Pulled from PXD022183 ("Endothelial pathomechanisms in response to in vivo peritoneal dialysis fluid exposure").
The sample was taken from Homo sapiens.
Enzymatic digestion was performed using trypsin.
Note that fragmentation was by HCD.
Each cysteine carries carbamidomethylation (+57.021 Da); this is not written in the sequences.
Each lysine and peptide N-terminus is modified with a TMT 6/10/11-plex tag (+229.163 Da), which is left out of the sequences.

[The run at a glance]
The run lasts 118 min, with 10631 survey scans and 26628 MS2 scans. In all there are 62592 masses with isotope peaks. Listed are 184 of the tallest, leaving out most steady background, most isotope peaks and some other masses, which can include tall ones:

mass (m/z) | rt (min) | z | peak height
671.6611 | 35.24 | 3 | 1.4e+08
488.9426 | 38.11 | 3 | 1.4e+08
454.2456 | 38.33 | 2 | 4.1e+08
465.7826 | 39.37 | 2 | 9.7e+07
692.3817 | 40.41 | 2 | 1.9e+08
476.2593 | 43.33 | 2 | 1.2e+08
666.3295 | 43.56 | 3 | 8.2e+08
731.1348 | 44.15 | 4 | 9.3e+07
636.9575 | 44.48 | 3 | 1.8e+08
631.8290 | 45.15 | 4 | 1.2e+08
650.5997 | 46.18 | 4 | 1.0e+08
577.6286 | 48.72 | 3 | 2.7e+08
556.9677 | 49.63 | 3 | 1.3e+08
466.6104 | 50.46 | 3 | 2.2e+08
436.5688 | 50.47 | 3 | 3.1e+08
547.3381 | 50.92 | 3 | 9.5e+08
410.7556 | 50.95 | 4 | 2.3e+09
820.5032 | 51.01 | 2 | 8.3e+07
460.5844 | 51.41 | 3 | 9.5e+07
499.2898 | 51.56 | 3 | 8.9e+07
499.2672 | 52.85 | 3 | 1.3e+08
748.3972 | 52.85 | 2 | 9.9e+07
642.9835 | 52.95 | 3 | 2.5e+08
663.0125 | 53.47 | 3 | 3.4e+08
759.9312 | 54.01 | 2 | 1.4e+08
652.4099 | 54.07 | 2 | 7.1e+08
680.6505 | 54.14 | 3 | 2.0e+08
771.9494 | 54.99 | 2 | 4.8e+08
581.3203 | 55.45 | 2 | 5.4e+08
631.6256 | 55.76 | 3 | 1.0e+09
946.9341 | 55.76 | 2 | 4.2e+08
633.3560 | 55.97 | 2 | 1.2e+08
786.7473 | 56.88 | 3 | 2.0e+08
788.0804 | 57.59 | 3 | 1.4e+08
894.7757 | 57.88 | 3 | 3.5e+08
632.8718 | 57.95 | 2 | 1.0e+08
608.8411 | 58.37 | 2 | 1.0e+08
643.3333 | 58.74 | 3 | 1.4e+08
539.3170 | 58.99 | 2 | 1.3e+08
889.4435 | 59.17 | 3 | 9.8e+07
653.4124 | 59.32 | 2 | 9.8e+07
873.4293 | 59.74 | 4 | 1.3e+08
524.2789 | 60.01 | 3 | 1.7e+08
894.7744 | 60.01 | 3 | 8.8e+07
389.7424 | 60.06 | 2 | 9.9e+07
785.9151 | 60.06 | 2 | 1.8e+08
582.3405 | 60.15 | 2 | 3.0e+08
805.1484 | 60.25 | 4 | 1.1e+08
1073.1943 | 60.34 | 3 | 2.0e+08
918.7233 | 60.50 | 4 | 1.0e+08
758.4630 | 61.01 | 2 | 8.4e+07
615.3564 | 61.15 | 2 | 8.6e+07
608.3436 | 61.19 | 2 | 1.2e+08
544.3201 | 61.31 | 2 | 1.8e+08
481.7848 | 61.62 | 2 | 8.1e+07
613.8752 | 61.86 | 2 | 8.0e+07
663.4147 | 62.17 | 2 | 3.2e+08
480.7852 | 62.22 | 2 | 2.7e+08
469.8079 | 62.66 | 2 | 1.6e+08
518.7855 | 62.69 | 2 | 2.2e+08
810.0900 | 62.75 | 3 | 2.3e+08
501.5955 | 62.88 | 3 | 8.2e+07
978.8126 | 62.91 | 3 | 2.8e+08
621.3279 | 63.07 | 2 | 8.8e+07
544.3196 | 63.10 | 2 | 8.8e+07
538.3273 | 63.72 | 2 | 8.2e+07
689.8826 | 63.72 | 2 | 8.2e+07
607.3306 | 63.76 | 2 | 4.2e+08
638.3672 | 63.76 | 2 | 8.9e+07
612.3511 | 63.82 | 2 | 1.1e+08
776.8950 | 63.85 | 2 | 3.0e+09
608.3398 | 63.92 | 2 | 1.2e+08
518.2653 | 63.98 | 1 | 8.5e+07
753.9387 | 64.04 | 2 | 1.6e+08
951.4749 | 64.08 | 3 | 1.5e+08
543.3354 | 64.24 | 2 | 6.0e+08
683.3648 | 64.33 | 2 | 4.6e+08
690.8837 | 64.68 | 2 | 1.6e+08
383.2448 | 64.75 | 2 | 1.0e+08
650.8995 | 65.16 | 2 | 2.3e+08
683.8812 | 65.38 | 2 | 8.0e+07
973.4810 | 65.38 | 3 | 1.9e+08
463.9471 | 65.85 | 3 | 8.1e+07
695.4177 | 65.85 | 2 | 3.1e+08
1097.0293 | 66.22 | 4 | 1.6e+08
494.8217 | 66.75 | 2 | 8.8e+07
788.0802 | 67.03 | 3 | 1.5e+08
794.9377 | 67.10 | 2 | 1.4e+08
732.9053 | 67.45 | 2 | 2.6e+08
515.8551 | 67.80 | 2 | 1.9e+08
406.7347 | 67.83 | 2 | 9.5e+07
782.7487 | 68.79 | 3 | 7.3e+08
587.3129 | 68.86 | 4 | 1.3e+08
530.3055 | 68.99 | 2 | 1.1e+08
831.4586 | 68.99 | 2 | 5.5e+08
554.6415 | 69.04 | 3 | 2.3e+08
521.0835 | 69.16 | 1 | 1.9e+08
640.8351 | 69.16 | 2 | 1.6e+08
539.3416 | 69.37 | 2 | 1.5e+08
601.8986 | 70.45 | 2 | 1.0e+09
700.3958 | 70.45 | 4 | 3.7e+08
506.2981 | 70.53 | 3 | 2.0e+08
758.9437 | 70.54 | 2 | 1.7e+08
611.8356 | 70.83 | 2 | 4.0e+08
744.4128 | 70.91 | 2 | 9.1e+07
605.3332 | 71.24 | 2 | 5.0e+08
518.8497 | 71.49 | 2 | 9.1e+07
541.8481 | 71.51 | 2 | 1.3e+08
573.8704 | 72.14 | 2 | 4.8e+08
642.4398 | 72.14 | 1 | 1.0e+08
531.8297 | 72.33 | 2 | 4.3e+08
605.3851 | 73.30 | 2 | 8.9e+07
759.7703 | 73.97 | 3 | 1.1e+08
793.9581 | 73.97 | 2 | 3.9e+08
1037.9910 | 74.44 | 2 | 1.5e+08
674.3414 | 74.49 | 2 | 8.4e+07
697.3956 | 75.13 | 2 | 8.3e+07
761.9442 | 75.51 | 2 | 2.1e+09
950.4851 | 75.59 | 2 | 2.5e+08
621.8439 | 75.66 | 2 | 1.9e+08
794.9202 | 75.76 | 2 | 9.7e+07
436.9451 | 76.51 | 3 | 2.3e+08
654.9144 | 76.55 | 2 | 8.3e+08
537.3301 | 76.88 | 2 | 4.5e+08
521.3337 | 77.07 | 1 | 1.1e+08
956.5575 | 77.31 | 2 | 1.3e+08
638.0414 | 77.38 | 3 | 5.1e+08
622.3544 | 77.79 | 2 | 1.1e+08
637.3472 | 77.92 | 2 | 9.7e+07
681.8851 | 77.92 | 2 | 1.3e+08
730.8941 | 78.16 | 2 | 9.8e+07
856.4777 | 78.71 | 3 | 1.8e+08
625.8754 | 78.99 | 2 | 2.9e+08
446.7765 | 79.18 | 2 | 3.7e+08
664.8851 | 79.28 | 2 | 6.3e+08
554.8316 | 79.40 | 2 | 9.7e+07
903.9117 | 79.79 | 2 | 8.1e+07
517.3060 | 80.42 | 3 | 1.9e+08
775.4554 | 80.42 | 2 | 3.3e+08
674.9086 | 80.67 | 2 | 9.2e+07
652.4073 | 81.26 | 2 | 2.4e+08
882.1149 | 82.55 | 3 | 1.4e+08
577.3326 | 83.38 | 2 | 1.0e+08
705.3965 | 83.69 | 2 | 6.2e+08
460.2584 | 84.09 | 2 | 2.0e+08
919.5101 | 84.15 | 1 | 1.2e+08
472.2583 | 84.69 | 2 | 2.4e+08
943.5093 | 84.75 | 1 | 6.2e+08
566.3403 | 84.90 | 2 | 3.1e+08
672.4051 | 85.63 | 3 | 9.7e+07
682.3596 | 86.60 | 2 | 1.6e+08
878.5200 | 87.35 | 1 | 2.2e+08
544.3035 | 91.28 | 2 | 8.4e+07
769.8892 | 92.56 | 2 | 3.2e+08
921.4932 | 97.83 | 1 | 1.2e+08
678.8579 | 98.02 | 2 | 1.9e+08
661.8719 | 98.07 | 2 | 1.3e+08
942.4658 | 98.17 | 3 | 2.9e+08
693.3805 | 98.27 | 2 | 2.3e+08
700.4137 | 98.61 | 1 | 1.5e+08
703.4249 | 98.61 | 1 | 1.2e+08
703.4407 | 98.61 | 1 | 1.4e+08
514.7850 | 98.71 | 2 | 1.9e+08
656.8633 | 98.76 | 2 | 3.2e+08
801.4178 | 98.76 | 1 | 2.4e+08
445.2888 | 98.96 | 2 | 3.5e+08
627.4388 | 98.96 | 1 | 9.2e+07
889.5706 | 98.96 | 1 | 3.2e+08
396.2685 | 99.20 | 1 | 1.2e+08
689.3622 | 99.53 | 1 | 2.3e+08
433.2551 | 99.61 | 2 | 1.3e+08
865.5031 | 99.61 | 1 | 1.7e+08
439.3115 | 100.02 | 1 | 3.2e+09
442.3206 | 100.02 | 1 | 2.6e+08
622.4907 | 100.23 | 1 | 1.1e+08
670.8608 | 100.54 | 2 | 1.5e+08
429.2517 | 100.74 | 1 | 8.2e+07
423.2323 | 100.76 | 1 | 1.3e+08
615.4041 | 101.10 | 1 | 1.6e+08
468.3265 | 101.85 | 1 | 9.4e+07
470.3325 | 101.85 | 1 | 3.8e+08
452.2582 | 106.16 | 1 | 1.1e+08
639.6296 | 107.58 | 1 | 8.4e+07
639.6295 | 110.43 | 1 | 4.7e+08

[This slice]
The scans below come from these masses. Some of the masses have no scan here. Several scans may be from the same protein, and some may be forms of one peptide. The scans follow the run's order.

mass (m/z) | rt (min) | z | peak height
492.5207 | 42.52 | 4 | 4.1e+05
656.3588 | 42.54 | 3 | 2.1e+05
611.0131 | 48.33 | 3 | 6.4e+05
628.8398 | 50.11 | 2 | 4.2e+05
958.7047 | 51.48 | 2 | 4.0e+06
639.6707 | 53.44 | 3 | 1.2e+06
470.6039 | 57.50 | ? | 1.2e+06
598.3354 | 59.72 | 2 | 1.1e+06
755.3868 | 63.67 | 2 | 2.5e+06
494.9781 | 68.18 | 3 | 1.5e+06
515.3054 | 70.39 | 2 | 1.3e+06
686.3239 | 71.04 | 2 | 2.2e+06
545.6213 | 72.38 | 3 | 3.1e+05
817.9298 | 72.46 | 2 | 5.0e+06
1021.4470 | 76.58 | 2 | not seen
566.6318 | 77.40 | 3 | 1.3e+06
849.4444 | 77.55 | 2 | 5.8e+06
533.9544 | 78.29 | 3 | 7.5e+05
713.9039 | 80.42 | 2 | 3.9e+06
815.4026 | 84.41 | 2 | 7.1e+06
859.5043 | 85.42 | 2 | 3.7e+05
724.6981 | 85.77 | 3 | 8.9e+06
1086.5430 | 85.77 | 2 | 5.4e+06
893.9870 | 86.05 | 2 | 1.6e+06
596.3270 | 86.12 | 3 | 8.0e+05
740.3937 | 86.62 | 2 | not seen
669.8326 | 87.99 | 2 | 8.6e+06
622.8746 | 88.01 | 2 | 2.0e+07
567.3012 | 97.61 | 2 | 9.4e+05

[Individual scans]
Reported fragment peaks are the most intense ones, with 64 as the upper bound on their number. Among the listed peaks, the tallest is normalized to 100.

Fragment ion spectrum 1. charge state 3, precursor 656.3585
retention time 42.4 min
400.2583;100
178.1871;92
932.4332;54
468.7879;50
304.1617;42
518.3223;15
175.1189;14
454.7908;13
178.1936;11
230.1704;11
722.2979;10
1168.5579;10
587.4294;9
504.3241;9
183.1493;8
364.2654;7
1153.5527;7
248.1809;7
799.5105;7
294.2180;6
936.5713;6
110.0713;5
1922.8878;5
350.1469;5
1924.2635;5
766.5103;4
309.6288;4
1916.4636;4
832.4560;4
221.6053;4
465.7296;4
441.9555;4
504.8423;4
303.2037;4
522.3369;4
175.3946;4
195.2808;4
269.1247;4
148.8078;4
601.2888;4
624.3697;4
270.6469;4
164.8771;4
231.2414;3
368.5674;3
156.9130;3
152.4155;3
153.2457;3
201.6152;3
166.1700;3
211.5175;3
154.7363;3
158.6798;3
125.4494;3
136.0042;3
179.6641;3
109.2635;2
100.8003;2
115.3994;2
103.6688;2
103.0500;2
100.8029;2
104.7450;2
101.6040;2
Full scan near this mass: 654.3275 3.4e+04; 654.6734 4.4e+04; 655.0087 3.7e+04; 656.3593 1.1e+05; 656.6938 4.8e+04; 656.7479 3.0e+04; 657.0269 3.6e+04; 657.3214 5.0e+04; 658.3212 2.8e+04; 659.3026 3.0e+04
Candidate peptides:
1) KPDHVPISSEDER	firm
Annotated peaks: {"Imm-H": 110.07, "y1": 175.12, "intact tag": 230.17, "b1^2+": 294.22, "y2": 304.16, "internal PDH": 350.15, "b3^2+": 400.26, "b4^2+": 468.79, "b5^2+": 518.32, "b1": 587.43, "y6": 722.30, "b3": 799.51, "b11^2+": 832.46, "y8": 932.43, "b4": 936.57, "y10": 1168.56}

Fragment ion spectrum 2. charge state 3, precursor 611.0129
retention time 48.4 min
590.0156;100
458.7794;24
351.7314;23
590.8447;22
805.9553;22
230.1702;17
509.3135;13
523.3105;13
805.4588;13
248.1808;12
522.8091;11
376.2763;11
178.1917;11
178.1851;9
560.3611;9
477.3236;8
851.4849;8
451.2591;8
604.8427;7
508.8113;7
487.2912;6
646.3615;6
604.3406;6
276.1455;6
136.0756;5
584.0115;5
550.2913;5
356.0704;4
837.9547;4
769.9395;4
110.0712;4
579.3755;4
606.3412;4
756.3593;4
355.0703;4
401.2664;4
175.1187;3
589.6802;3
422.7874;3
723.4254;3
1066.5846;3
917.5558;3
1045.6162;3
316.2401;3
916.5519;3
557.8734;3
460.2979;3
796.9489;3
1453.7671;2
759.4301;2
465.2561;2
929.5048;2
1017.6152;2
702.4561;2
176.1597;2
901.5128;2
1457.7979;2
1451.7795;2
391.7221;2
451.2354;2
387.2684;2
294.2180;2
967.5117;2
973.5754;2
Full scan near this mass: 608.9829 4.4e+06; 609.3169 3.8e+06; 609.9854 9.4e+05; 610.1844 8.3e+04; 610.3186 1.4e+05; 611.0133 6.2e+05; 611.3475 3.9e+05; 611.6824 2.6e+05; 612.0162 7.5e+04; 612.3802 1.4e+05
Candidate peptides:
1) KDVDGAYM[Oxidation]TK	firm
Annotated peaks: {"Imm-Y": 136.08, "intact tag": 230.17, "b1^2+": 294.22, "b2^2+": 351.73, "y1": 376.28, "b3^2+": 401.27, "b4^2+": 458.78, "y2-17": 460.30, "y2": 477.32, "b5^2+": 487.29, "b6^2+": 522.81, "b6^2+ M+1": 523.31, "y3-64": 560.36, "p-64^3+": 589.68, "b7^2+": 604.34, "b7^2+ M+1": 604.84, "b2": 702.46, "y4-64": 723.43, "y6-64": 851.48, "b4": 916.55, "b4 M+1": 917.56, "b5": 973.58}

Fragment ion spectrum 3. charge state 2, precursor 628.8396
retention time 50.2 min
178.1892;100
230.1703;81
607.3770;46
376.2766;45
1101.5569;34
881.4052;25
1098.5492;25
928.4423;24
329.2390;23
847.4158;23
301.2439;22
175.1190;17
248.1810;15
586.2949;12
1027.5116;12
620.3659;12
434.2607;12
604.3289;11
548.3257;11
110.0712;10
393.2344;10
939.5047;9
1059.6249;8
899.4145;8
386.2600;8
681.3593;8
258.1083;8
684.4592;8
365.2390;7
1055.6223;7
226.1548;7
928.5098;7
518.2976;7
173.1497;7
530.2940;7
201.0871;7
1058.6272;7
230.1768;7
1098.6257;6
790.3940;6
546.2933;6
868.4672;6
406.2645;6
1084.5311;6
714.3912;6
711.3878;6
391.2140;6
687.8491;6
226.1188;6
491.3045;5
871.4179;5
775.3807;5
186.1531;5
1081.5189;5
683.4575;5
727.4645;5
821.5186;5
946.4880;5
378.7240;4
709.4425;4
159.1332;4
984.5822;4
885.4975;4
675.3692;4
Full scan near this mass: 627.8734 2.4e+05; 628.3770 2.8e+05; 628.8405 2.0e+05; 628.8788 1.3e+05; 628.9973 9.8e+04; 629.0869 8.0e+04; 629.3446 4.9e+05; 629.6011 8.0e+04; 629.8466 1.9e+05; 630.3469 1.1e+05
Candidate peptides:
1) VGCYGDK	firm
Annotated peaks: {"intact tag": 230.17, "a1": 301.24, "b1": 329.24, "y1": 376.28, "b2": 386.26, "y2": 491.30, "a3": 518.30, "b3": 546.29, "y3": 548.33, "y4": 711.39, "y5": 871.42, "b6": 881.41, "y6": 928.44}

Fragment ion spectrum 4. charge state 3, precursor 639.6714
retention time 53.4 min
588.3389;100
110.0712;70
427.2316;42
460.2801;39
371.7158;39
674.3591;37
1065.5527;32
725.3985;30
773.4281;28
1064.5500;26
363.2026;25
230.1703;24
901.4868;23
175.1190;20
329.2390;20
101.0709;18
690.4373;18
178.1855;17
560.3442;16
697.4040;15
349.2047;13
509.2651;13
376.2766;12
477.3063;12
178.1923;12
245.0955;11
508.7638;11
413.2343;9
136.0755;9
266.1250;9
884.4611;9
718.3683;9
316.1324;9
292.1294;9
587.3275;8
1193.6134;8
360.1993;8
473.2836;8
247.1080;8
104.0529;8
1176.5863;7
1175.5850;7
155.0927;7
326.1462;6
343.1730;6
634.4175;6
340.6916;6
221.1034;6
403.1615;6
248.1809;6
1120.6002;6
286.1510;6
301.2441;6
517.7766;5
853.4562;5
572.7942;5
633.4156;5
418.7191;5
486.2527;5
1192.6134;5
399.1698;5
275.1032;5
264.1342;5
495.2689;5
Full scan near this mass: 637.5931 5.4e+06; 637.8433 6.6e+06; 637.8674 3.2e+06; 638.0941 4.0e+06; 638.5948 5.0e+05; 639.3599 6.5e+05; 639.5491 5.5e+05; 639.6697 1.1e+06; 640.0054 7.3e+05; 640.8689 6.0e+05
Candidate peptides:
1) VMQHQYQVSNLGQR	firm
Annotated peaks: {"Imm-Q": 101.07, "Imm-M": 104.05, "Imm-H": 110.07, "Imm-Y": 136.08, "y1": 175.12, "intact tag": 230.17, "internal QY-28": 264.13, "internal QH": 266.13, "y2-17": 286.15, "internal QY": 292.13, "a1": 301.24, "b1": 329.24, "y3-17": 343.17, "y3": 360.20, "b4^2+": 363.20, "b5-17^2+": 418.72, "b5^2+": 427.23, "b2": 460.28, "y4": 473.28, "b6^2+": 508.76, "b6^2+ M+1": 509.27, "a3": 560.34, "b7^2+": 572.79, "y5": 587.33, "b3": 588.34, "y6": 674.36, "a4": 697.40, "b4": 725.40, "y7": 773.43, "b5": 853.46, "y8-17": 884.46, "y8": 901.49, "y9": 1064.55, "y9 M+1": 1065.55, "y10-17": 1175.59, "y10-17 M+1": 1176.59, "y10": 1192.61}

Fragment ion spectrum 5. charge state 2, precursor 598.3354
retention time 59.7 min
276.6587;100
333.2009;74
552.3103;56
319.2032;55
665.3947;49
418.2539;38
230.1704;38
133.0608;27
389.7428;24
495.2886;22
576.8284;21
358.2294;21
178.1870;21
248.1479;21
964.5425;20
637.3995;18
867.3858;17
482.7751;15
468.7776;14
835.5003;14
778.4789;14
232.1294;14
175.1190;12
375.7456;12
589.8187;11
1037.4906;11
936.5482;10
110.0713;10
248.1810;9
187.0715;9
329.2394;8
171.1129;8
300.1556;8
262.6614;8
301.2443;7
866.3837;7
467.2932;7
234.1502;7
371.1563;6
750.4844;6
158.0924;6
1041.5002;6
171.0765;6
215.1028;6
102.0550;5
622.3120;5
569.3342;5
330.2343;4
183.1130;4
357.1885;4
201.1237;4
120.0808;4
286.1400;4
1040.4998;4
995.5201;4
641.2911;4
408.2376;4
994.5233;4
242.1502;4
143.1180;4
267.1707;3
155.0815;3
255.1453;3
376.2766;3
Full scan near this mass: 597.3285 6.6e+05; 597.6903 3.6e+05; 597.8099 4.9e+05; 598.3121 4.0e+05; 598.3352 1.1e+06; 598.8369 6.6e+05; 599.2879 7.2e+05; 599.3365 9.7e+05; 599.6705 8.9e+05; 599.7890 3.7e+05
Candidate peptides:
1) QHGLLGEVN	firm
Annotated peaks: {"Imm-E": 102.06, "Imm-H": 110.07, "y1": 133.06, "internal GL-28": 143.12, "internal GL": 171.11, "internal GE": 187.07, "y2-17": 215.10, "intact tag": 230.17, "y2": 232.13, "internal GEV": 286.14, "internal LGE": 300.16, "a1": 330.23, "b4^2+": 333.20, "b1": 358.23, "b5^2+": 389.74, "b6^2+": 418.25, "a2": 467.29, "b7^2+": 482.78, "b2": 495.29, "b3": 552.31, "p-17^2+": 589.82, "a4": 637.40, "b4": 665.39, "a5": 750.48, "b5": 778.48, "b6": 835.50, "a7": 936.55, "b7": 964.54}

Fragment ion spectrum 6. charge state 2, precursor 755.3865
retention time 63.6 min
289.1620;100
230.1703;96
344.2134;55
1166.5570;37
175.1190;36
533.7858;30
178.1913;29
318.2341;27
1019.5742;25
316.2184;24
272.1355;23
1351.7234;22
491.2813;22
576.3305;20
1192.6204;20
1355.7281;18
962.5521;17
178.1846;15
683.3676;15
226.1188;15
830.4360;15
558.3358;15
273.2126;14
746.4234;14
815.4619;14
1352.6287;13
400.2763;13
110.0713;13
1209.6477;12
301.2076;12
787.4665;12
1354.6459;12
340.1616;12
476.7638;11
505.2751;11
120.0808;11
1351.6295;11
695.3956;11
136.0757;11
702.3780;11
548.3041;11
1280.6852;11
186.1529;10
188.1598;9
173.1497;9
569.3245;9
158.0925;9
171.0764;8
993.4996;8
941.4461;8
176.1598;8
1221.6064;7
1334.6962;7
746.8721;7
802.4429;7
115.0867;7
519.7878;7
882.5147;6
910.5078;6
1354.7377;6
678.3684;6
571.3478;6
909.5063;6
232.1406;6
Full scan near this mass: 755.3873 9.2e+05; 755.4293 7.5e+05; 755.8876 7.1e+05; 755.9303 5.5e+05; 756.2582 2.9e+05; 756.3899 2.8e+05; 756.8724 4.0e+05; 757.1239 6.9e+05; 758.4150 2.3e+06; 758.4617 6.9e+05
Candidate peptides:
1) NPQNFYLDNR	firm
Annotated peaks: {"Imm-F": 120.08, "Imm-Y": 136.08, "y1-17": 158.09, "y1": 175.12, "intact tag": 230.17, "y2-17": 272.14, "y2": 289.16, "a1": 316.22, "internal PQN": 340.16, "b1": 344.21, "b3": 569.32, "b4": 683.37, "p-17^2+": 746.87, "a5": 802.44, "b5": 830.44, "y7": 941.45, "b6": 993.50, "y9": 1166.56, "b8": 1221.61}

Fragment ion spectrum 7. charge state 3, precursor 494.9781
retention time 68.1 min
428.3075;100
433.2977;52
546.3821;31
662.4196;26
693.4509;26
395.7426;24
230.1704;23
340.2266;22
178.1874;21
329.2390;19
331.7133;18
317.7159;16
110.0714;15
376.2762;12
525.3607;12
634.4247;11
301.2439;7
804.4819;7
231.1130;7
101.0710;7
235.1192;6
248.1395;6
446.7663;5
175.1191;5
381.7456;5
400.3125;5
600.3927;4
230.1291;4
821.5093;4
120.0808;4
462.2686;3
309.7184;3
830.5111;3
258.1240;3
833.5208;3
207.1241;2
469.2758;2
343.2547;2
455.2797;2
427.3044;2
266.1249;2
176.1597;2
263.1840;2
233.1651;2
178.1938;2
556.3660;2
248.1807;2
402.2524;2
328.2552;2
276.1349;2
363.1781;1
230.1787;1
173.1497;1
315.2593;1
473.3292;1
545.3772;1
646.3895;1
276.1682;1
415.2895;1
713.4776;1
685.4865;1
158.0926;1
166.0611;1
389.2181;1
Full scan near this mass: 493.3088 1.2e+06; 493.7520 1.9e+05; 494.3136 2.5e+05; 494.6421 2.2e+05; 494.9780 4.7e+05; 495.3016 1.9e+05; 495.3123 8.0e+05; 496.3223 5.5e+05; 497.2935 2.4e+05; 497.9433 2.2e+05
Candidate peptides:
1) VVPHQFIGK	firm
Annotated peaks: {"Imm-Q": 101.07, "Imm-H": 110.07, "Imm-F": 120.08, "internal PH-28": 207.12, "intact tag": 230.17, "internal PH": 235.12, "internal QF-28": 248.14, "internal HQ": 266.12, "internal QF": 276.13, "a1": 301.24, "b1": 329.24, "b4^2+": 331.71, "internal PHQ": 363.18, "y1": 376.28, "internal QFI": 389.22, "b5^2+": 395.74, "a2": 400.31, "y2-18": 415.29, "b2": 428.31, "y2": 433.30, "b6^2+": 469.28, "b3": 525.36, "y3": 546.38, "a4": 634.42, "b4": 662.42, "y4": 693.45, "y5-17": 804.48, "y5": 821.51}

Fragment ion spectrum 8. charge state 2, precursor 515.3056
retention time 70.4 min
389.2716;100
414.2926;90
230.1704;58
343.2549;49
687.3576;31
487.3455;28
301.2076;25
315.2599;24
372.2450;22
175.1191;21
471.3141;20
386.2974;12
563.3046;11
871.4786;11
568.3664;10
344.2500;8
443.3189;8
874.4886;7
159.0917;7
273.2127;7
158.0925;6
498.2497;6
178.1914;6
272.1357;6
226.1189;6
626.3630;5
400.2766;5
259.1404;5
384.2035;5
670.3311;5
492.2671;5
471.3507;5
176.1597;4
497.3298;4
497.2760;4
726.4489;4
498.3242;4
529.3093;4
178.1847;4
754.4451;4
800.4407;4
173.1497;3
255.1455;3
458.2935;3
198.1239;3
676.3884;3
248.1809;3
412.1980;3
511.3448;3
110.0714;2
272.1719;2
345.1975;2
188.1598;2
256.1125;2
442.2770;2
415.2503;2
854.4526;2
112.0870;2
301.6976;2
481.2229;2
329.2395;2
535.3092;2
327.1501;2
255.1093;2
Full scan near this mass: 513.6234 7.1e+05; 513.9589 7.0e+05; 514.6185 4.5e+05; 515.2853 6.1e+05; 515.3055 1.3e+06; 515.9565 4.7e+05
Candidate peptides:
1) LPAGWTR	good
Annotated peaks: {"Imm-R-17": 112.09, "y1-17": 158.09, "Imm-W": 159.09, "y1": 175.12, "internal PAG": 226.12, "intact tag": 230.17, "y2-17": 259.14, "a1": 315.26, "b1": 343.25, "internal PAGW": 412.20, "b3": 511.34, "b4": 568.37, "y6-17": 670.33, "y6": 687.36, "a5": 726.45, "b5": 754.45}

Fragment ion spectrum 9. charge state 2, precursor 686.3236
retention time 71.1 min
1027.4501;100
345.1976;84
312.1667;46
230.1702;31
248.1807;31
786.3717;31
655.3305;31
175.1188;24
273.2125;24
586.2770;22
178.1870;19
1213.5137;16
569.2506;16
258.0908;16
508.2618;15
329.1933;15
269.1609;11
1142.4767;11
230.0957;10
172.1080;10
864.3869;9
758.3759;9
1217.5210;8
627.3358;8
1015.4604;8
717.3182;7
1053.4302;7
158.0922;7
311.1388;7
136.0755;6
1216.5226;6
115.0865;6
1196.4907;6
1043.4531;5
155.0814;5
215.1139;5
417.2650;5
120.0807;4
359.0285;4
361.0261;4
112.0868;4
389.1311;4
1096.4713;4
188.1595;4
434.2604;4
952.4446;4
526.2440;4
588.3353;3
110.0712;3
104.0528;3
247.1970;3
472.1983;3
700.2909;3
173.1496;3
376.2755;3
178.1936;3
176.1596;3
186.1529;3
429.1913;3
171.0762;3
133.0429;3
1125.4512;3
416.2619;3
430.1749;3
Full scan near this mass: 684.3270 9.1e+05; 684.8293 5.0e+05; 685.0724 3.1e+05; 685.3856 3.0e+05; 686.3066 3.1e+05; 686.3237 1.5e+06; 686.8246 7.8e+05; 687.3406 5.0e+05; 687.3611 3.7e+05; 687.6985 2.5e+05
Candidate peptides:
1) DYFMPCPGR	firm
Annotated peaks: {"Imm-M": 104.05, "Imm-R-17": 112.09, "Imm-F": 120.08, "Imm-C(cam)": 133.04, "Imm-Y": 136.08, "internal PG": 155.08, "y1-17": 158.09, "y1": 175.12, "y2-17": 215.11, "internal PC-28": 230.10, "intact tag": 230.17, "internal PC": 258.09, "internal YF": 311.14, "y3-17": 312.17, "y3": 329.19, "b1": 345.20, "internal MPC": 389.13, "y4-17": 472.20, "b2": 508.26, "y5-17": 569.25, "y5": 586.28, "a3": 627.34, "b3": 655.33, "y6-17": 700.29, "y6": 717.32, "a4": 758.38, "b4": 786.37, "y7": 864.39, "a6": 1015.46, "y8": 1027.45, "b6": 1043.45}

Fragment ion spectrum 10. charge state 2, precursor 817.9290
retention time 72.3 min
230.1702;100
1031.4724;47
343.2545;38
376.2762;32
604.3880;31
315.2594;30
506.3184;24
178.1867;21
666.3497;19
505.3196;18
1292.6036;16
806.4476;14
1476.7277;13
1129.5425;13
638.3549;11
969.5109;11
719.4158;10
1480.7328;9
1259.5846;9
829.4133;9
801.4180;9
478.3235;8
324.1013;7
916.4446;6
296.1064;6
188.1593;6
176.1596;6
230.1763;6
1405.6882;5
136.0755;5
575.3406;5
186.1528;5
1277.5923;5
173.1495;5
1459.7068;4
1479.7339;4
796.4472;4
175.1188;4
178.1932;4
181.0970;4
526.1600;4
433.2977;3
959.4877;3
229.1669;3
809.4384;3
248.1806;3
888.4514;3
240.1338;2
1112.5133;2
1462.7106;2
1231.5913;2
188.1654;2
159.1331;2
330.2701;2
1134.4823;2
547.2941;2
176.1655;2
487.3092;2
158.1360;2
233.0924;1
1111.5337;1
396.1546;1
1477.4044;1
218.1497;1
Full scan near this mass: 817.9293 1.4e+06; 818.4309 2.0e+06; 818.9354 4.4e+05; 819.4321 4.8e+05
Candidate peptides:
1) LYCYSDVEK	firm
Annotated peaks: {"Imm-Y": 136.08, "intact tag": 230.17, "internal YC-28": 296.11, "a1": 315.26, "internal YC": 324.10, "b1": 343.25, "y1": 376.28, "a2": 478.32, "y2-18": 487.31, "y2": 505.32, "b2": 506.32, "internal CYSD": 526.16, "y3": 604.39, "a3": 638.35, "b3": 666.35, "y4": 719.42, "a4": 801.42, "y5": 806.45, "b4": 829.41, "a5": 888.45, "b5": 916.44, "y6": 969.51, "b6": 1031.47, "y7-18": 1111.53, "y7": 1129.54, "a8": 1231.59, "b8": 1259.58, "y8": 1292.60}

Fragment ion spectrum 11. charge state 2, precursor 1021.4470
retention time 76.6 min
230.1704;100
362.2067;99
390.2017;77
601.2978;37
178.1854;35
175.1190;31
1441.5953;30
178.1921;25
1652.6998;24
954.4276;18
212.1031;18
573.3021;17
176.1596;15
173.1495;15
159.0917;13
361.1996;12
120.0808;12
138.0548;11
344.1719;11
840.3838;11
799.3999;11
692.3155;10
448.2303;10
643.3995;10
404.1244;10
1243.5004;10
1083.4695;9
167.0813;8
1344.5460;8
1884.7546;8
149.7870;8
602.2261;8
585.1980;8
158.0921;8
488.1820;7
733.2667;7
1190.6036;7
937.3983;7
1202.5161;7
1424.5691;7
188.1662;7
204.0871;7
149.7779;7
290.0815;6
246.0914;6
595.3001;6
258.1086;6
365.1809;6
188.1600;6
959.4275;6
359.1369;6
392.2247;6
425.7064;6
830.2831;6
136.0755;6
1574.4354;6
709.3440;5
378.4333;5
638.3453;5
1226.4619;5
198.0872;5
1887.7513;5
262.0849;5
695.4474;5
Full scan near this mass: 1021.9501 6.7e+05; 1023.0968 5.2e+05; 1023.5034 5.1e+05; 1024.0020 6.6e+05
Candidate peptides:
1) CPNPTCENMNFSWR	firm
Annotated peaks: {"Imm-F": 120.08, "y1-17": 158.09, "Imm-W": 159.09, "y1": 175.12, "internal PN": 212.10, "intact tag": 230.17, "internal NM": 246.09, "internal TC": 262.08, "internal CE": 290.08, "y2-17": 344.17, "internal PTC": 359.14, "y2": 361.20, "a1": 362.21, "b1": 390.20, "internal CEN": 404.12, "y3": 448.23, "internal PTCE": 488.18, "a3": 573.30, "y4": 595.30, "b3": 601.30, "internal PTCEN": 602.23, "y5-17": 692.32, "y5": 709.34, "internal PTCENM": 733.27, "b5": 799.40, "y6": 840.38, "y7-17": 937.40, "y7": 954.43, "b6": 959.43, "y8": 1083.47, "b8": 1202.52, "y9": 1243.50, "y10": 1344.55, "y11-17": 1424.57, "y11": 1441.60, "y13": 1652.70}

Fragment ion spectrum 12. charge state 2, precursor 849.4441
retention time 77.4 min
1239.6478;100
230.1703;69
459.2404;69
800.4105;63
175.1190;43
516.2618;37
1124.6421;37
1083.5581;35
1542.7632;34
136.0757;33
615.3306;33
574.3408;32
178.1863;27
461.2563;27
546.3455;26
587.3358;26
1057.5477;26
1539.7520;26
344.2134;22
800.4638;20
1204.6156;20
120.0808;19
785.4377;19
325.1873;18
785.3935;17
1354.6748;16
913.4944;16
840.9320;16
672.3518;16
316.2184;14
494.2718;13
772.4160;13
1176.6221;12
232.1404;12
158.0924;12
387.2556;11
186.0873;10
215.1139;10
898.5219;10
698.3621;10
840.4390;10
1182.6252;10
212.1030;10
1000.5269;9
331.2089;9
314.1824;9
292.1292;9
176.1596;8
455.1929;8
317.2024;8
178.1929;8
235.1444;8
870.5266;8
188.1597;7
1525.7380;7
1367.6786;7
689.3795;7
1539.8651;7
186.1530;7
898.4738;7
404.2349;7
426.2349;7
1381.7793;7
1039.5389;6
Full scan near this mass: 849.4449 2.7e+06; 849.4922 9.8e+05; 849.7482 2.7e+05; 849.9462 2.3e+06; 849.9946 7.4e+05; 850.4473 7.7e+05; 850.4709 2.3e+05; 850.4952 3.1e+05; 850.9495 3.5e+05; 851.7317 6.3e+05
Candidate peptides:
1) NDGVGQISGFYVGR	firm
Annotated peaks: {"Imm-F": 120.08, "Imm-Y": 136.08, "y1-17": 158.09, "y1": 175.12, "internal GQ": 186.09, "y2-17": 215.11, "intact tag": 230.17, "y2": 232.14, "internal SGF": 292.13, "y3-17": 314.18, "a1": 316.22, "y3": 331.21, "b1": 344.21, "internal SGFY": 455.19, "b2": 459.24, "y4": 494.27, "b3": 516.26, "a4": 587.34, "b4": 615.33, "b5": 672.35, "y6": 698.36, "a6": 772.42, "y7": 785.39, "b6": 800.41, "p-18^2+": 840.44, "p-17^2+": 840.93, "y8": 898.47, "b7": 913.49, "b8": 1000.53, "b9-18": 1039.54, "b9": 1057.55, "y10": 1083.56, "a10": 1176.62, "y11": 1182.63, "b10": 1204.62, "y12": 1239.65, "y13": 1354.67, "b11": 1367.68}
Probably mixed in: SSGLPNIPVQTISR, charge 2, m/z 849.49; its peaks: b2 404.23, b3 461.26, b4 574.34, b6 785.44, y7 800.46, b7 898.52, y10 1124.64, y13 1381.78

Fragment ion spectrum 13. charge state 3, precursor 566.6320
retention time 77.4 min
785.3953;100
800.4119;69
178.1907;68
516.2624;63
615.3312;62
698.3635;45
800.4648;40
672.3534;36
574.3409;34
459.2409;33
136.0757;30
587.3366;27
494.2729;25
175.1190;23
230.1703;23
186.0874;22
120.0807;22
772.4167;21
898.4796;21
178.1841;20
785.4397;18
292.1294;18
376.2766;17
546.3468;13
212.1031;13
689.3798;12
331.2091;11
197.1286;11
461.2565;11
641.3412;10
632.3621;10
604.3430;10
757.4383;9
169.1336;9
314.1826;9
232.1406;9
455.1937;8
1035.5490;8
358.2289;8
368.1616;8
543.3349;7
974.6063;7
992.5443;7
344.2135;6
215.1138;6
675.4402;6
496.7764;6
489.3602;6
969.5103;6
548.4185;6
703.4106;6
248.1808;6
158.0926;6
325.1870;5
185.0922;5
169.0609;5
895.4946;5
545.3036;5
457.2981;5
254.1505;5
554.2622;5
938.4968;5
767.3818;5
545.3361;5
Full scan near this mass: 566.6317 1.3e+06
The same neutral mass as scan 12, in a different charge state and at about the same time. The peaks in common include that scan's b6, y1, y2, y3, y4, y6, y7 and y8.
Candidate peptides:
1) NDGVGQISGFYVGR	firm
Annotated peaks: {"Imm-F": 120.08, "Imm-Y": 136.08, "y1-17": 158.09, "y1": 175.12, "internal GQ": 186.09, "y2-17": 215.11, "intact tag": 230.17, "y2": 232.14, "internal SGF": 292.13, "y3-17": 314.18, "y3": 331.21, "b1": 344.21, "internal GFY": 368.16, "internal SGFY": 455.19, "b2": 459.24, "y4": 494.27, "b3": 516.26, "a4": 587.34, "b4": 615.33, "y5": 641.34, "b5": 672.35, "y6": 698.36, "y7-18": 767.38, "a6": 772.42, "y7": 785.40, "b6": 800.41, "y8": 898.48}
Probably mixed in: SSGLPNIPVQTISR, charge 3, m/z 566.66; its peaks: b3 461.26, b4 574.34, y5 604.34, y6 703.41, b6 785.44, y7 800.46

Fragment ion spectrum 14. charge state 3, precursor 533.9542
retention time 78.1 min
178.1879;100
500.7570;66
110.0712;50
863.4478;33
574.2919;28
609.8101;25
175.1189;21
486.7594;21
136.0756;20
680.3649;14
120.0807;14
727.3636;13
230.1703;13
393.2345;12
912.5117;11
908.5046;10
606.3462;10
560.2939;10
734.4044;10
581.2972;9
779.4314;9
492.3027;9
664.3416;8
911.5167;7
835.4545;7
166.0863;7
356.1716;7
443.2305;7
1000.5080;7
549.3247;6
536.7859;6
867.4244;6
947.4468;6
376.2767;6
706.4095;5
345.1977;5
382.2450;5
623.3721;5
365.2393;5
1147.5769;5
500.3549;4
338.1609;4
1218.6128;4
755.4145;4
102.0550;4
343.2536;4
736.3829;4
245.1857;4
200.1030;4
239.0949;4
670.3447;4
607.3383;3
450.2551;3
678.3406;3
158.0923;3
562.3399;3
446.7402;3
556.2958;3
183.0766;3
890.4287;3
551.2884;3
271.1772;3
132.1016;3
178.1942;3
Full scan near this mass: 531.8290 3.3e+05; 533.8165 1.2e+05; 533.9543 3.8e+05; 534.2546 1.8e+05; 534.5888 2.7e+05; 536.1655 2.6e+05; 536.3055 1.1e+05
Candidate peptides:
1) YVGGQEHFAHLL	firm
Annotated peaks: {"Imm-E": 102.06, "Imm-H": 110.07, "Imm-F": 120.08, "y1": 132.10, "Imm-Y": 136.08, "intact tag": 230.17, "y2": 245.19, "internal HFA": 356.17, "a1": 365.24, "y3": 382.25, "b1": 393.23, "b2": 492.30, "b7^2+": 500.76, "b3": 549.32, "b8^2+": 574.29, "b4": 606.35, "b9^2+": 609.81, "b10^2+": 678.34, "a5": 706.41, "b5": 734.40, "a6": 835.45, "b6": 863.45, "b7": 1000.51, "b8": 1147.58, "b9": 1218.61}

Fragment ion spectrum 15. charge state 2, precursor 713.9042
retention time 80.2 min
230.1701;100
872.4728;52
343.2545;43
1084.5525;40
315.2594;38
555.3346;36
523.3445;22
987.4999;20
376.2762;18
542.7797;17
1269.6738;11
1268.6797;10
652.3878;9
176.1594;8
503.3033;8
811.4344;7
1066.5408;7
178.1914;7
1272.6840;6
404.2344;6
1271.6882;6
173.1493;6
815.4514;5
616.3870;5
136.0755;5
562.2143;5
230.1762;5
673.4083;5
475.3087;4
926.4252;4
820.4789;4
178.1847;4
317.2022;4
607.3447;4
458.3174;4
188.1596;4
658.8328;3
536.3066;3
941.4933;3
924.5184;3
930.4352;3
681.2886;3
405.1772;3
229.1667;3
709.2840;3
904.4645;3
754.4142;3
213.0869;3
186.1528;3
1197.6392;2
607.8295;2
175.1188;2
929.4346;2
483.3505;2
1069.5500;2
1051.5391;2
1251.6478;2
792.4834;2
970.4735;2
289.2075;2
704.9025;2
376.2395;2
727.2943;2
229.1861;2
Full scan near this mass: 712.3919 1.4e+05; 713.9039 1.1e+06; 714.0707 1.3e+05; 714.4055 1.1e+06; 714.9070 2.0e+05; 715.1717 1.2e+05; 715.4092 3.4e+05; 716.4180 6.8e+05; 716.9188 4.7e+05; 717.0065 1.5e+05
Candidate peptides:
1) LPDGYEFK	firm
Annotated peaks: {"Imm-Y": 136.08, "internal PD": 213.09, "intact tag": 230.17, "a1": 315.26, "b1": 343.25, "y1": 376.28, "y2": 523.34, "y7^2+": 542.78, "b3": 555.33, "internal PDGYE": 562.21, "y3": 652.39, "p-18^2+": 704.90, "internal PDGYEF": 709.28, "y4": 815.45, "y5": 872.47, "b6": 904.46, "y6-17": 970.47, "y6": 987.50, "b7": 1051.54, "y7-18": 1066.54, "y7": 1084.55}

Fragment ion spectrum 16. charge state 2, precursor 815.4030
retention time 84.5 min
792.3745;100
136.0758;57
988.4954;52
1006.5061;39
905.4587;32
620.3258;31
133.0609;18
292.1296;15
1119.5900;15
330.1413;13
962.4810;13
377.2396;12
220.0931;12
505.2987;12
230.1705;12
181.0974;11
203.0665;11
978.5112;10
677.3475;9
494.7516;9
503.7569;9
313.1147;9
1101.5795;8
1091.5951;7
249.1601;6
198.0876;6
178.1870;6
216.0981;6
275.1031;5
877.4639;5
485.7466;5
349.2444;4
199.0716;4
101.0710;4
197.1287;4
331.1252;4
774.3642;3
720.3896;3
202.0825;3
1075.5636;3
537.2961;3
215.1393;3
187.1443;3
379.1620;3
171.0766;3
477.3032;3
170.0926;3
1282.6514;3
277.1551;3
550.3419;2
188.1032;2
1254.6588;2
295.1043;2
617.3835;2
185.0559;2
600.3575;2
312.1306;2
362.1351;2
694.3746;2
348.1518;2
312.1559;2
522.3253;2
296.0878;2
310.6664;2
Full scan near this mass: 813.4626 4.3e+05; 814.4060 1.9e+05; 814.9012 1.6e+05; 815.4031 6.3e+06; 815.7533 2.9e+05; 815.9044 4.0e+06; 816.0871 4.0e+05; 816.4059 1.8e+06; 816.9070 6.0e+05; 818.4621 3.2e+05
Candidate peptides:
1) FQDGDLTLYQSN	firm
Annotated peaks: {"Imm-Q": 101.07, "y1": 133.06, "Imm-Y": 136.08, "internal LT-28": 187.14, "internal QS-28": 188.10, "internal LT-18": 197.13, "internal QS-18": 198.09, "y2-18": 202.08, "y2-17": 203.07, "internal LT": 215.14, "internal QS": 216.10, "y2": 220.09, "intact tag": 230.17, "internal LY-28": 249.16, "internal LY": 277.16, "internal YQ": 292.13, "y3-18": 330.14, "y3-17": 331.13, "y3": 348.15, "a1": 349.24, "b1": 377.24, "internal YQS": 379.16, "a2": 477.30, "b2": 505.30, "b3": 620.33, "b4": 677.35, "b5-18": 774.36, "b5": 792.37, "a6": 877.46, "b6": 905.46, "a7": 978.51, "b7-18": 988.50, "b7": 1006.51, "a8": 1091.60, "b8-18": 1101.58, "b8": 1119.59, "a9": 1254.66, "b9": 1282.65}

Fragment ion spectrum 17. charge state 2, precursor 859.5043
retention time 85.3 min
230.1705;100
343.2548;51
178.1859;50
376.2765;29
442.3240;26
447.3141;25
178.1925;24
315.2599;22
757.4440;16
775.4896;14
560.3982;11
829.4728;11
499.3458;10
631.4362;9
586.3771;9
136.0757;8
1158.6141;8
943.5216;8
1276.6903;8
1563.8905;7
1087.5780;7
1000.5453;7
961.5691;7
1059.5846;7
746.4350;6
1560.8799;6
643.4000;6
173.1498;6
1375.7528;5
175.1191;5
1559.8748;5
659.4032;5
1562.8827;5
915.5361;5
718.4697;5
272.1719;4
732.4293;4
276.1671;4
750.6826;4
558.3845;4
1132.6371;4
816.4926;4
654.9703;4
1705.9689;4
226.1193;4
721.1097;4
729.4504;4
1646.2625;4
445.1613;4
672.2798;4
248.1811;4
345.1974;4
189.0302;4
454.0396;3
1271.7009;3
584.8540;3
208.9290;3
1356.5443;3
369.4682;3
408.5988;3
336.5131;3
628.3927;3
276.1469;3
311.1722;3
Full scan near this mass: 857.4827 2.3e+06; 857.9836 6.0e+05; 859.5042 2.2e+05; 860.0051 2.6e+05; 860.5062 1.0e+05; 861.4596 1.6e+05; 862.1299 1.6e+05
Candidate peptides:
1) IVGSGNWGSAIAK	firm
Annotated peaks: {"intact tag": 230.17, "a1": 315.26, "b1": 343.25, "y1": 376.28, "b2": 442.32, "y2": 447.31, "b3": 499.35, "a4": 558.38, "y3": 560.40, "b4": 586.38, "y4": 631.44, "b5": 643.40, "y5": 718.47, "a6": 729.45, "b6": 757.44, "y6": 775.49, "b7": 943.52, "y7": 961.57, "b8": 1000.55, "a9": 1059.58, "b9": 1087.58, "y9": 1132.64, "b10": 1158.61, "b11": 1271.70, "y11": 1276.69, "y12": 1375.75}

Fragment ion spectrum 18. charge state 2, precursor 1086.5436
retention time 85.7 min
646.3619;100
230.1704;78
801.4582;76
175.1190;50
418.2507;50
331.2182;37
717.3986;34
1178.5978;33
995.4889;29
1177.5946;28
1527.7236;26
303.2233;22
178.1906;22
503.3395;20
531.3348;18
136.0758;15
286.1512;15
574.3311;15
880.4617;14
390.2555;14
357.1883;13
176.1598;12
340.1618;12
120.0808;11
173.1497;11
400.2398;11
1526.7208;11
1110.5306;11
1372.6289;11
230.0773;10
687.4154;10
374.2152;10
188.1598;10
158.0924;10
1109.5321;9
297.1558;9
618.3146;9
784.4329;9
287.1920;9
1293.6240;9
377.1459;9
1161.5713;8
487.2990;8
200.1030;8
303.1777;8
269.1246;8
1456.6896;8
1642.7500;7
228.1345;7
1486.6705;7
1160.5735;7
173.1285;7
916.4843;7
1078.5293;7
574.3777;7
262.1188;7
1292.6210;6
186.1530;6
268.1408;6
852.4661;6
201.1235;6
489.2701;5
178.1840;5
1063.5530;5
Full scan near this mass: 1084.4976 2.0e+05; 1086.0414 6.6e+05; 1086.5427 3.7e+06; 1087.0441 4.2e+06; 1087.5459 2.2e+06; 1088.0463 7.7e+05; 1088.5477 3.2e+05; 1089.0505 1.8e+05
Candidate peptides:
1) TSIDAYDNFDNISLAQR	firm
Annotated peaks: {"Imm-F": 120.08, "Imm-Y": 136.08, "y1-17": 158.09, "internal SI-28": 173.13, "y1": 175.12, "internal AQ": 200.10, "internal SI": 201.12, "internal NI": 228.13, "internal DN": 230.08, "intact tag": 230.17, "internal NF": 262.12, "y2-17": 286.15, "y2": 303.18, "a1": 303.22, "b1": 331.22, "y3-17": 357.19, "y3": 374.22, "internal DNF": 377.15, "a2": 390.26, "b2-18": 400.24, "b2": 418.25, "y4": 487.30, "a3": 503.34, "b3": 531.33, "y5": 574.33, "b4": 646.36, "y6": 687.42, "b5": 717.40, "y7-17": 784.43, "y7": 801.46, "a6": 852.47, "b6": 880.46, "y8": 916.48, "b7": 995.49, "y9": 1063.55, "b8": 1109.53, "b8 M+1": 1110.53, "y10-17": 1160.57, "y10-17 M+1": 1161.57, "y10": 1177.59, "y10 M+1": 1178.60, "y11": 1292.62, "y11 M+1": 1293.62, "y13": 1526.72}

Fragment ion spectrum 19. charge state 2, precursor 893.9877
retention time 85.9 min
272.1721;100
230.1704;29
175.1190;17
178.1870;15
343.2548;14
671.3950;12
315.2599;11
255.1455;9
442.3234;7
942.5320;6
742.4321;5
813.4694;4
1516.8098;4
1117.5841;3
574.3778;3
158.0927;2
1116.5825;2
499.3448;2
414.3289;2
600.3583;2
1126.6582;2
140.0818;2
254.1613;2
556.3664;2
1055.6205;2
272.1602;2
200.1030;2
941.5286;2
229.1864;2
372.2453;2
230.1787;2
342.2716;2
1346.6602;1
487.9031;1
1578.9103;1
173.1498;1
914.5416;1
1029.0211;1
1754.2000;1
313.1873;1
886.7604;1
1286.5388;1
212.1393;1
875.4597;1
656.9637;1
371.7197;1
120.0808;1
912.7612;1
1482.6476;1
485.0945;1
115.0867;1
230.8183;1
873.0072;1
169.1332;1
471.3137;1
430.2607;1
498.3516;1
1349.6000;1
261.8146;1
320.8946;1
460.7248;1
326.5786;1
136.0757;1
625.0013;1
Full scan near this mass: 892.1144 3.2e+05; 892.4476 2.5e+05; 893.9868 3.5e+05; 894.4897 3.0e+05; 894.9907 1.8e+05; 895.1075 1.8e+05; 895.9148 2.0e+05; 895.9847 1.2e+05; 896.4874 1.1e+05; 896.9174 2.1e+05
Candidate peptides:
1) IVGGN[Deamidated]AAQLAQFDPR	firm
Annotated peaks: {"Imm-F": 120.08, "y1-17": 158.09, "y1": 175.12, "internal AQ": 200.10, "intact tag": 230.17, "y2-18": 254.16, "y2-17": 255.15, "y2": 272.17, "internal AQL": 313.19, "a1": 315.26, "b1": 343.25, "a2": 414.33, "b2": 442.32, "b3": 499.34, "b4": 556.37, "b5": 671.40, "b6": 742.43, "b7": 813.47, "b8": 941.53, "y10": 1116.58}

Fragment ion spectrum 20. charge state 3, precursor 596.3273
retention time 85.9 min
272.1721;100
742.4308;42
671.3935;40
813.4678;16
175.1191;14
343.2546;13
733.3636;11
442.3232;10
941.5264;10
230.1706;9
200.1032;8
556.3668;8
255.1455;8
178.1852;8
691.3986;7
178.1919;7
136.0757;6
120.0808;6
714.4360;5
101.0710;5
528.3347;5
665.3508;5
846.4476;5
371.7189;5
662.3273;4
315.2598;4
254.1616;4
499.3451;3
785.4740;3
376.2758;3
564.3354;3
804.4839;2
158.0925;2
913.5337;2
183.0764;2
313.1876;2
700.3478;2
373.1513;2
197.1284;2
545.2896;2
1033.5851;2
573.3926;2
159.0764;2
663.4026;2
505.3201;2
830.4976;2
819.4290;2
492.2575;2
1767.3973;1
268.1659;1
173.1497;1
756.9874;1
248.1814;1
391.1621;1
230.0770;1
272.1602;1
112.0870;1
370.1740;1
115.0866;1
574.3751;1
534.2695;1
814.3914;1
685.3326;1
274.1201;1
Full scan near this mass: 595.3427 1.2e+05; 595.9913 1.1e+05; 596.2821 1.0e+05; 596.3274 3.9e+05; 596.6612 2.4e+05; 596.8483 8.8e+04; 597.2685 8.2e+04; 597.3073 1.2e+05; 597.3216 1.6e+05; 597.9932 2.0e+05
Same neutral mass as scan 19, in a different charge state and at about the same time. Shared peaks include scan 19's b3, b4, b5, b6, b7, b8, y1 and y2.
Candidate peptides:
1) IVGGN[Deamidated]AAQLAQFDPR	firm
Annotated peaks: {"Imm-Q": 101.07, "Imm-R-17": 112.09, "Imm-F": 120.08, "y1-17": 158.09, "y1": 175.12, "internal AQ": 200.10, "internal GGN[Deamidated]": 230.08, "intact tag": 230.17, "y2-18": 254.16, "y2-17": 255.15, "y2": 272.17, "internal AQL": 313.19, "a1": 315.26, "b1": 343.25, "y3-17": 370.17, "internal QFD": 391.16, "b2": 442.32, "b3": 499.35, "y4": 534.27, "b4": 556.37, "y5": 662.33, "b5": 671.39, "a6": 714.44, "y6": 733.36, "b6": 742.43, "a7": 785.47, "b7": 813.47, "y7": 846.45, "a8": 913.53, "b8": 941.53}

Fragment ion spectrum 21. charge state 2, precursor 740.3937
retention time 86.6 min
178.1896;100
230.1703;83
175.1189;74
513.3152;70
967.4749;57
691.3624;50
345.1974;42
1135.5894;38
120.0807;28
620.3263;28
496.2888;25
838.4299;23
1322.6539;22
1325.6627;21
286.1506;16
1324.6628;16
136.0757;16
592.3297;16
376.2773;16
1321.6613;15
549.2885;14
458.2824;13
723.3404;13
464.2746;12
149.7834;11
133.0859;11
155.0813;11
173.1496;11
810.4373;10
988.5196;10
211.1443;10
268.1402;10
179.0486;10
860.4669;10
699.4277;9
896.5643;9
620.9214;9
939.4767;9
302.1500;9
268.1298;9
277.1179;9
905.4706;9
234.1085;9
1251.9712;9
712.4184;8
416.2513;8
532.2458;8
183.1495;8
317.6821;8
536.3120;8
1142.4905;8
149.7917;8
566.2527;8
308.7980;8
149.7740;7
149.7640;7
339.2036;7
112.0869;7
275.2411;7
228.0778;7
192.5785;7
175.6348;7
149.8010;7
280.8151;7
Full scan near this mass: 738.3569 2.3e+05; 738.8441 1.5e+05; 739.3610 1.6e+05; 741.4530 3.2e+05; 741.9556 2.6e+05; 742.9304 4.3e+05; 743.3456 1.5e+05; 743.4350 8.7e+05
Candidate peptides:
1) DFGAAFEPLQR	firm
Annotated peaks: {"Imm-R-17": 112.09, "Imm-F": 120.08, "y1": 175.12, "internal PL-28": 183.15, "internal PL": 211.14, "intact tag": 230.17, "internal FE": 277.12, "y2-17": 286.15, "internal PLQ": 339.20, "b1": 345.20, "a2": 464.27, "y4-17": 496.29, "y4": 513.32, "b3": 549.29, "a4": 592.33, "b4": 620.33, "b5": 691.36, "a6": 810.44, "b6": 838.43, "y7": 860.47, "a7": 939.48, "b7": 967.47, "y9": 988.52, "y10": 1135.59}

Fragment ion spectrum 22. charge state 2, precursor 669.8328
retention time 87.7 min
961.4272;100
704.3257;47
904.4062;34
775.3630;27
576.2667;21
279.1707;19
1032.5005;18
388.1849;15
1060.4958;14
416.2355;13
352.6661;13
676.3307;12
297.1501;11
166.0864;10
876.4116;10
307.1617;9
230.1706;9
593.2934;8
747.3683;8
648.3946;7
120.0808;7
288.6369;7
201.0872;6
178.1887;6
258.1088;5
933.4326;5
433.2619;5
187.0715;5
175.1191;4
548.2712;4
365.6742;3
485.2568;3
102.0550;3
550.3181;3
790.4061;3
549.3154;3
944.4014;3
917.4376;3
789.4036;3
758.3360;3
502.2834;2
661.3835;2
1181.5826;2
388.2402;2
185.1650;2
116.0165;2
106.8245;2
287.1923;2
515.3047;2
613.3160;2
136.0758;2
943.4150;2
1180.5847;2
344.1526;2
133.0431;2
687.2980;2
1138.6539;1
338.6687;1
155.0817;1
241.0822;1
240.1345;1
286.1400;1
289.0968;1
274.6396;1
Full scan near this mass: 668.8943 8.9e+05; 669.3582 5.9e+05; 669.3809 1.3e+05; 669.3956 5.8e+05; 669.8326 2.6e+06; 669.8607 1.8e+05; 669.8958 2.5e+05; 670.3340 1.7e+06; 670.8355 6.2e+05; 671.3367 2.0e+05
Candidate peptides:
1) GECQAEGVLF	firm
Annotated peaks: {"Imm-E": 102.06, "Imm-F": 120.08, "Imm-C(cam)": 133.04, "y1": 166.09, "internal EG": 187.07, "internal AE": 201.09, "intact tag": 230.17, "internal AEG": 258.11, "y2": 279.17, "internal EGV": 286.14, "b1": 287.19, "internal CQ": 289.10, "a2": 388.24, "b2": 416.24, "a3": 548.27, "b3": 576.27, "a4": 676.33, "b4-17": 687.30, "b4": 704.33, "a5": 747.37, "b5-17": 758.34, "b5": 775.36, "a6": 876.41, "b6": 904.41, "a7": 933.43, "b7-18": 943.42, "b7-17": 944.40, "b7": 961.43, "a8": 1032.50, "b8": 1060.50}

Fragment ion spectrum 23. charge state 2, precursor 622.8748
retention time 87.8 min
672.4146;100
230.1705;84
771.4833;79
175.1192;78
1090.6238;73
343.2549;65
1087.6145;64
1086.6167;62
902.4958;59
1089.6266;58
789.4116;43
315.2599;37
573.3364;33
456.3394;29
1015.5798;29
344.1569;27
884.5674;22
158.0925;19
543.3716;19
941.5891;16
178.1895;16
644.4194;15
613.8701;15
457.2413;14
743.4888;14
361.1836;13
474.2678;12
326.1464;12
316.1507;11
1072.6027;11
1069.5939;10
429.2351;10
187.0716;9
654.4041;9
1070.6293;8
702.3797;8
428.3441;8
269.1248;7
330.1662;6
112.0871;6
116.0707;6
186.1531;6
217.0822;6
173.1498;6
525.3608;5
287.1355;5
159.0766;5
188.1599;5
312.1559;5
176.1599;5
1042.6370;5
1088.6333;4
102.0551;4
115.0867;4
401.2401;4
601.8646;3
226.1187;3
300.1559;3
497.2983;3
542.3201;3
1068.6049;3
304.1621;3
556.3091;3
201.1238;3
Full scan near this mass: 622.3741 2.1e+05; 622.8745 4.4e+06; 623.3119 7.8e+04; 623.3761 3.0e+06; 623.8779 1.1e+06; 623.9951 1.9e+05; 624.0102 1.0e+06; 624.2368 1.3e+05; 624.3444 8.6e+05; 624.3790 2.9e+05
Candidate peptides:
1) LISEVIGER	firm
Annotated peaks: {"Imm-E": 102.06, "Imm-R-17": 112.09, "y1-17": 158.09, "internal GE-28": 159.08, "y1": 175.12, "internal GE": 187.07, "internal IS": 201.12, "internal SE": 217.08, "intact tag": 230.17, "y2-17": 287.14, "internal IGE": 300.16, "y2": 304.16, "internal ISE-18": 312.16, "a1": 315.26, "internal SEV": 316.15, "internal ISE": 330.17, "b1": 343.25, "y3-17": 344.16, "y3": 361.18, "a2": 428.34, "internal ISEV": 429.24, "b2": 456.34, "y4-17": 457.24, "y4": 474.27, "b3-18": 525.36, "b3": 543.37, "y5-17": 556.31, "y5": 573.34, "p-18^2+": 613.87, "a4": 644.42, "b4-18": 654.40, "b4": 672.41, "y6": 702.38, "a5": 743.49, "b5": 771.48, "y7": 789.41, "b6": 884.57, "y8": 902.50, "b7": 941.59, "a8": 1042.64, "b8": 1070.63}

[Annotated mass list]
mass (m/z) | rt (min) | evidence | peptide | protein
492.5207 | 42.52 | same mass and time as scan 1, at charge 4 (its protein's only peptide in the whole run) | KPDHVPISSEDER | UBA6 (rests on one peptide)
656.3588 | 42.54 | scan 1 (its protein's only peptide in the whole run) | KPDHVPISSEDER | UBA6 (rests on one peptide)
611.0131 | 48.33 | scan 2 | KDVDGAYM[Oxidation]TK | KRT1 (or a close relative), a contaminant
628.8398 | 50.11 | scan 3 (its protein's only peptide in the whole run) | VGCYGDK | VCAN (rests on one peptide)
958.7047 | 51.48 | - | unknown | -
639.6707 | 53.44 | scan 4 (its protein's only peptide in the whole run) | VMQHQYQVSNLGQR | ITGAM (rests on one peptide)
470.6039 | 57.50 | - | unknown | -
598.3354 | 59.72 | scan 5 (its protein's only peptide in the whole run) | QHGLLGEVN | HVCN1 (rests on one peptide)
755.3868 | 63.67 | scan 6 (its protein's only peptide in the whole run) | NPQNFYLDNR | APBB1IP (rests on one peptide)
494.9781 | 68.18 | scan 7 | VVPHQFIGK | GPD1
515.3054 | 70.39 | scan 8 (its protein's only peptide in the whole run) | LPAGWTR | WDR81 (rests on one peptide)
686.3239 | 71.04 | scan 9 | DYFMPCPGR | HPX
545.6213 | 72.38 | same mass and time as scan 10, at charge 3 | LYCYSDVEK | HPX
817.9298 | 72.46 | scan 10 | LYCYSDVEK | HPX
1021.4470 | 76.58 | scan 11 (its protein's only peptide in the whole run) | CPNPTCENMNFSWR | FUS (rests on one peptide)
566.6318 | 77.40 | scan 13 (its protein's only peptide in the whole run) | NDGVGQISGFYVGR | AIFM2 (rests on one peptide)
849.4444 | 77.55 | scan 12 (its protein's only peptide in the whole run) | NDGVGQISGFYVGR | AIFM2 (rests on one peptide)
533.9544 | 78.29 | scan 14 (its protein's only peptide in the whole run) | YVGGQEHFAHLL | ORM1 (rests on one peptide)
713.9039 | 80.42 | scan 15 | LPDGYEFK | LGALS1
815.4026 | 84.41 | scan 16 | FQDGDLTLYQSN | GSTP1
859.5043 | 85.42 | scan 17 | IVGSGNWGSAIAK | GPD1
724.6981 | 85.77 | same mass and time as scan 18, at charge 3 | TSIDAYDNFDNISLAQR | CLTC
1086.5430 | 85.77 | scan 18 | TSIDAYDNFDNISLAQR | CLTC
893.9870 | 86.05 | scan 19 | IVGGN[Deamidated]AAQLAQFDPR | GPD1
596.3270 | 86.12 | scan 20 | IVGGN[Deamidated]AAQLAQFDPR | GPD1
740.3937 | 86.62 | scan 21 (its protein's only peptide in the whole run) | DFGAAFEPLQR | SYNE3 (rests on one peptide)
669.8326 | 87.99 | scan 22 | GECQAEGVLF | HPX
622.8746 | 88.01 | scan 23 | LISEVIGER | GPD1
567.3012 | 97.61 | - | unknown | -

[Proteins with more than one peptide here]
- Scans 7, 17, 19, 20 and 23: 4 peptides of Glycerol-3-phosphate dehydrogenase [NAD(+)], cytoplasmic (GPD1, P21695). These scans cover residues 8-35, 92-100 and 131-139 of its 349 residues.
- Scans 9, 10 and 22: 3 peptides of Hemopexin (HPX, P02790). These scans cover residues 152-161, 226-234 and 433-441 of its 462 residues.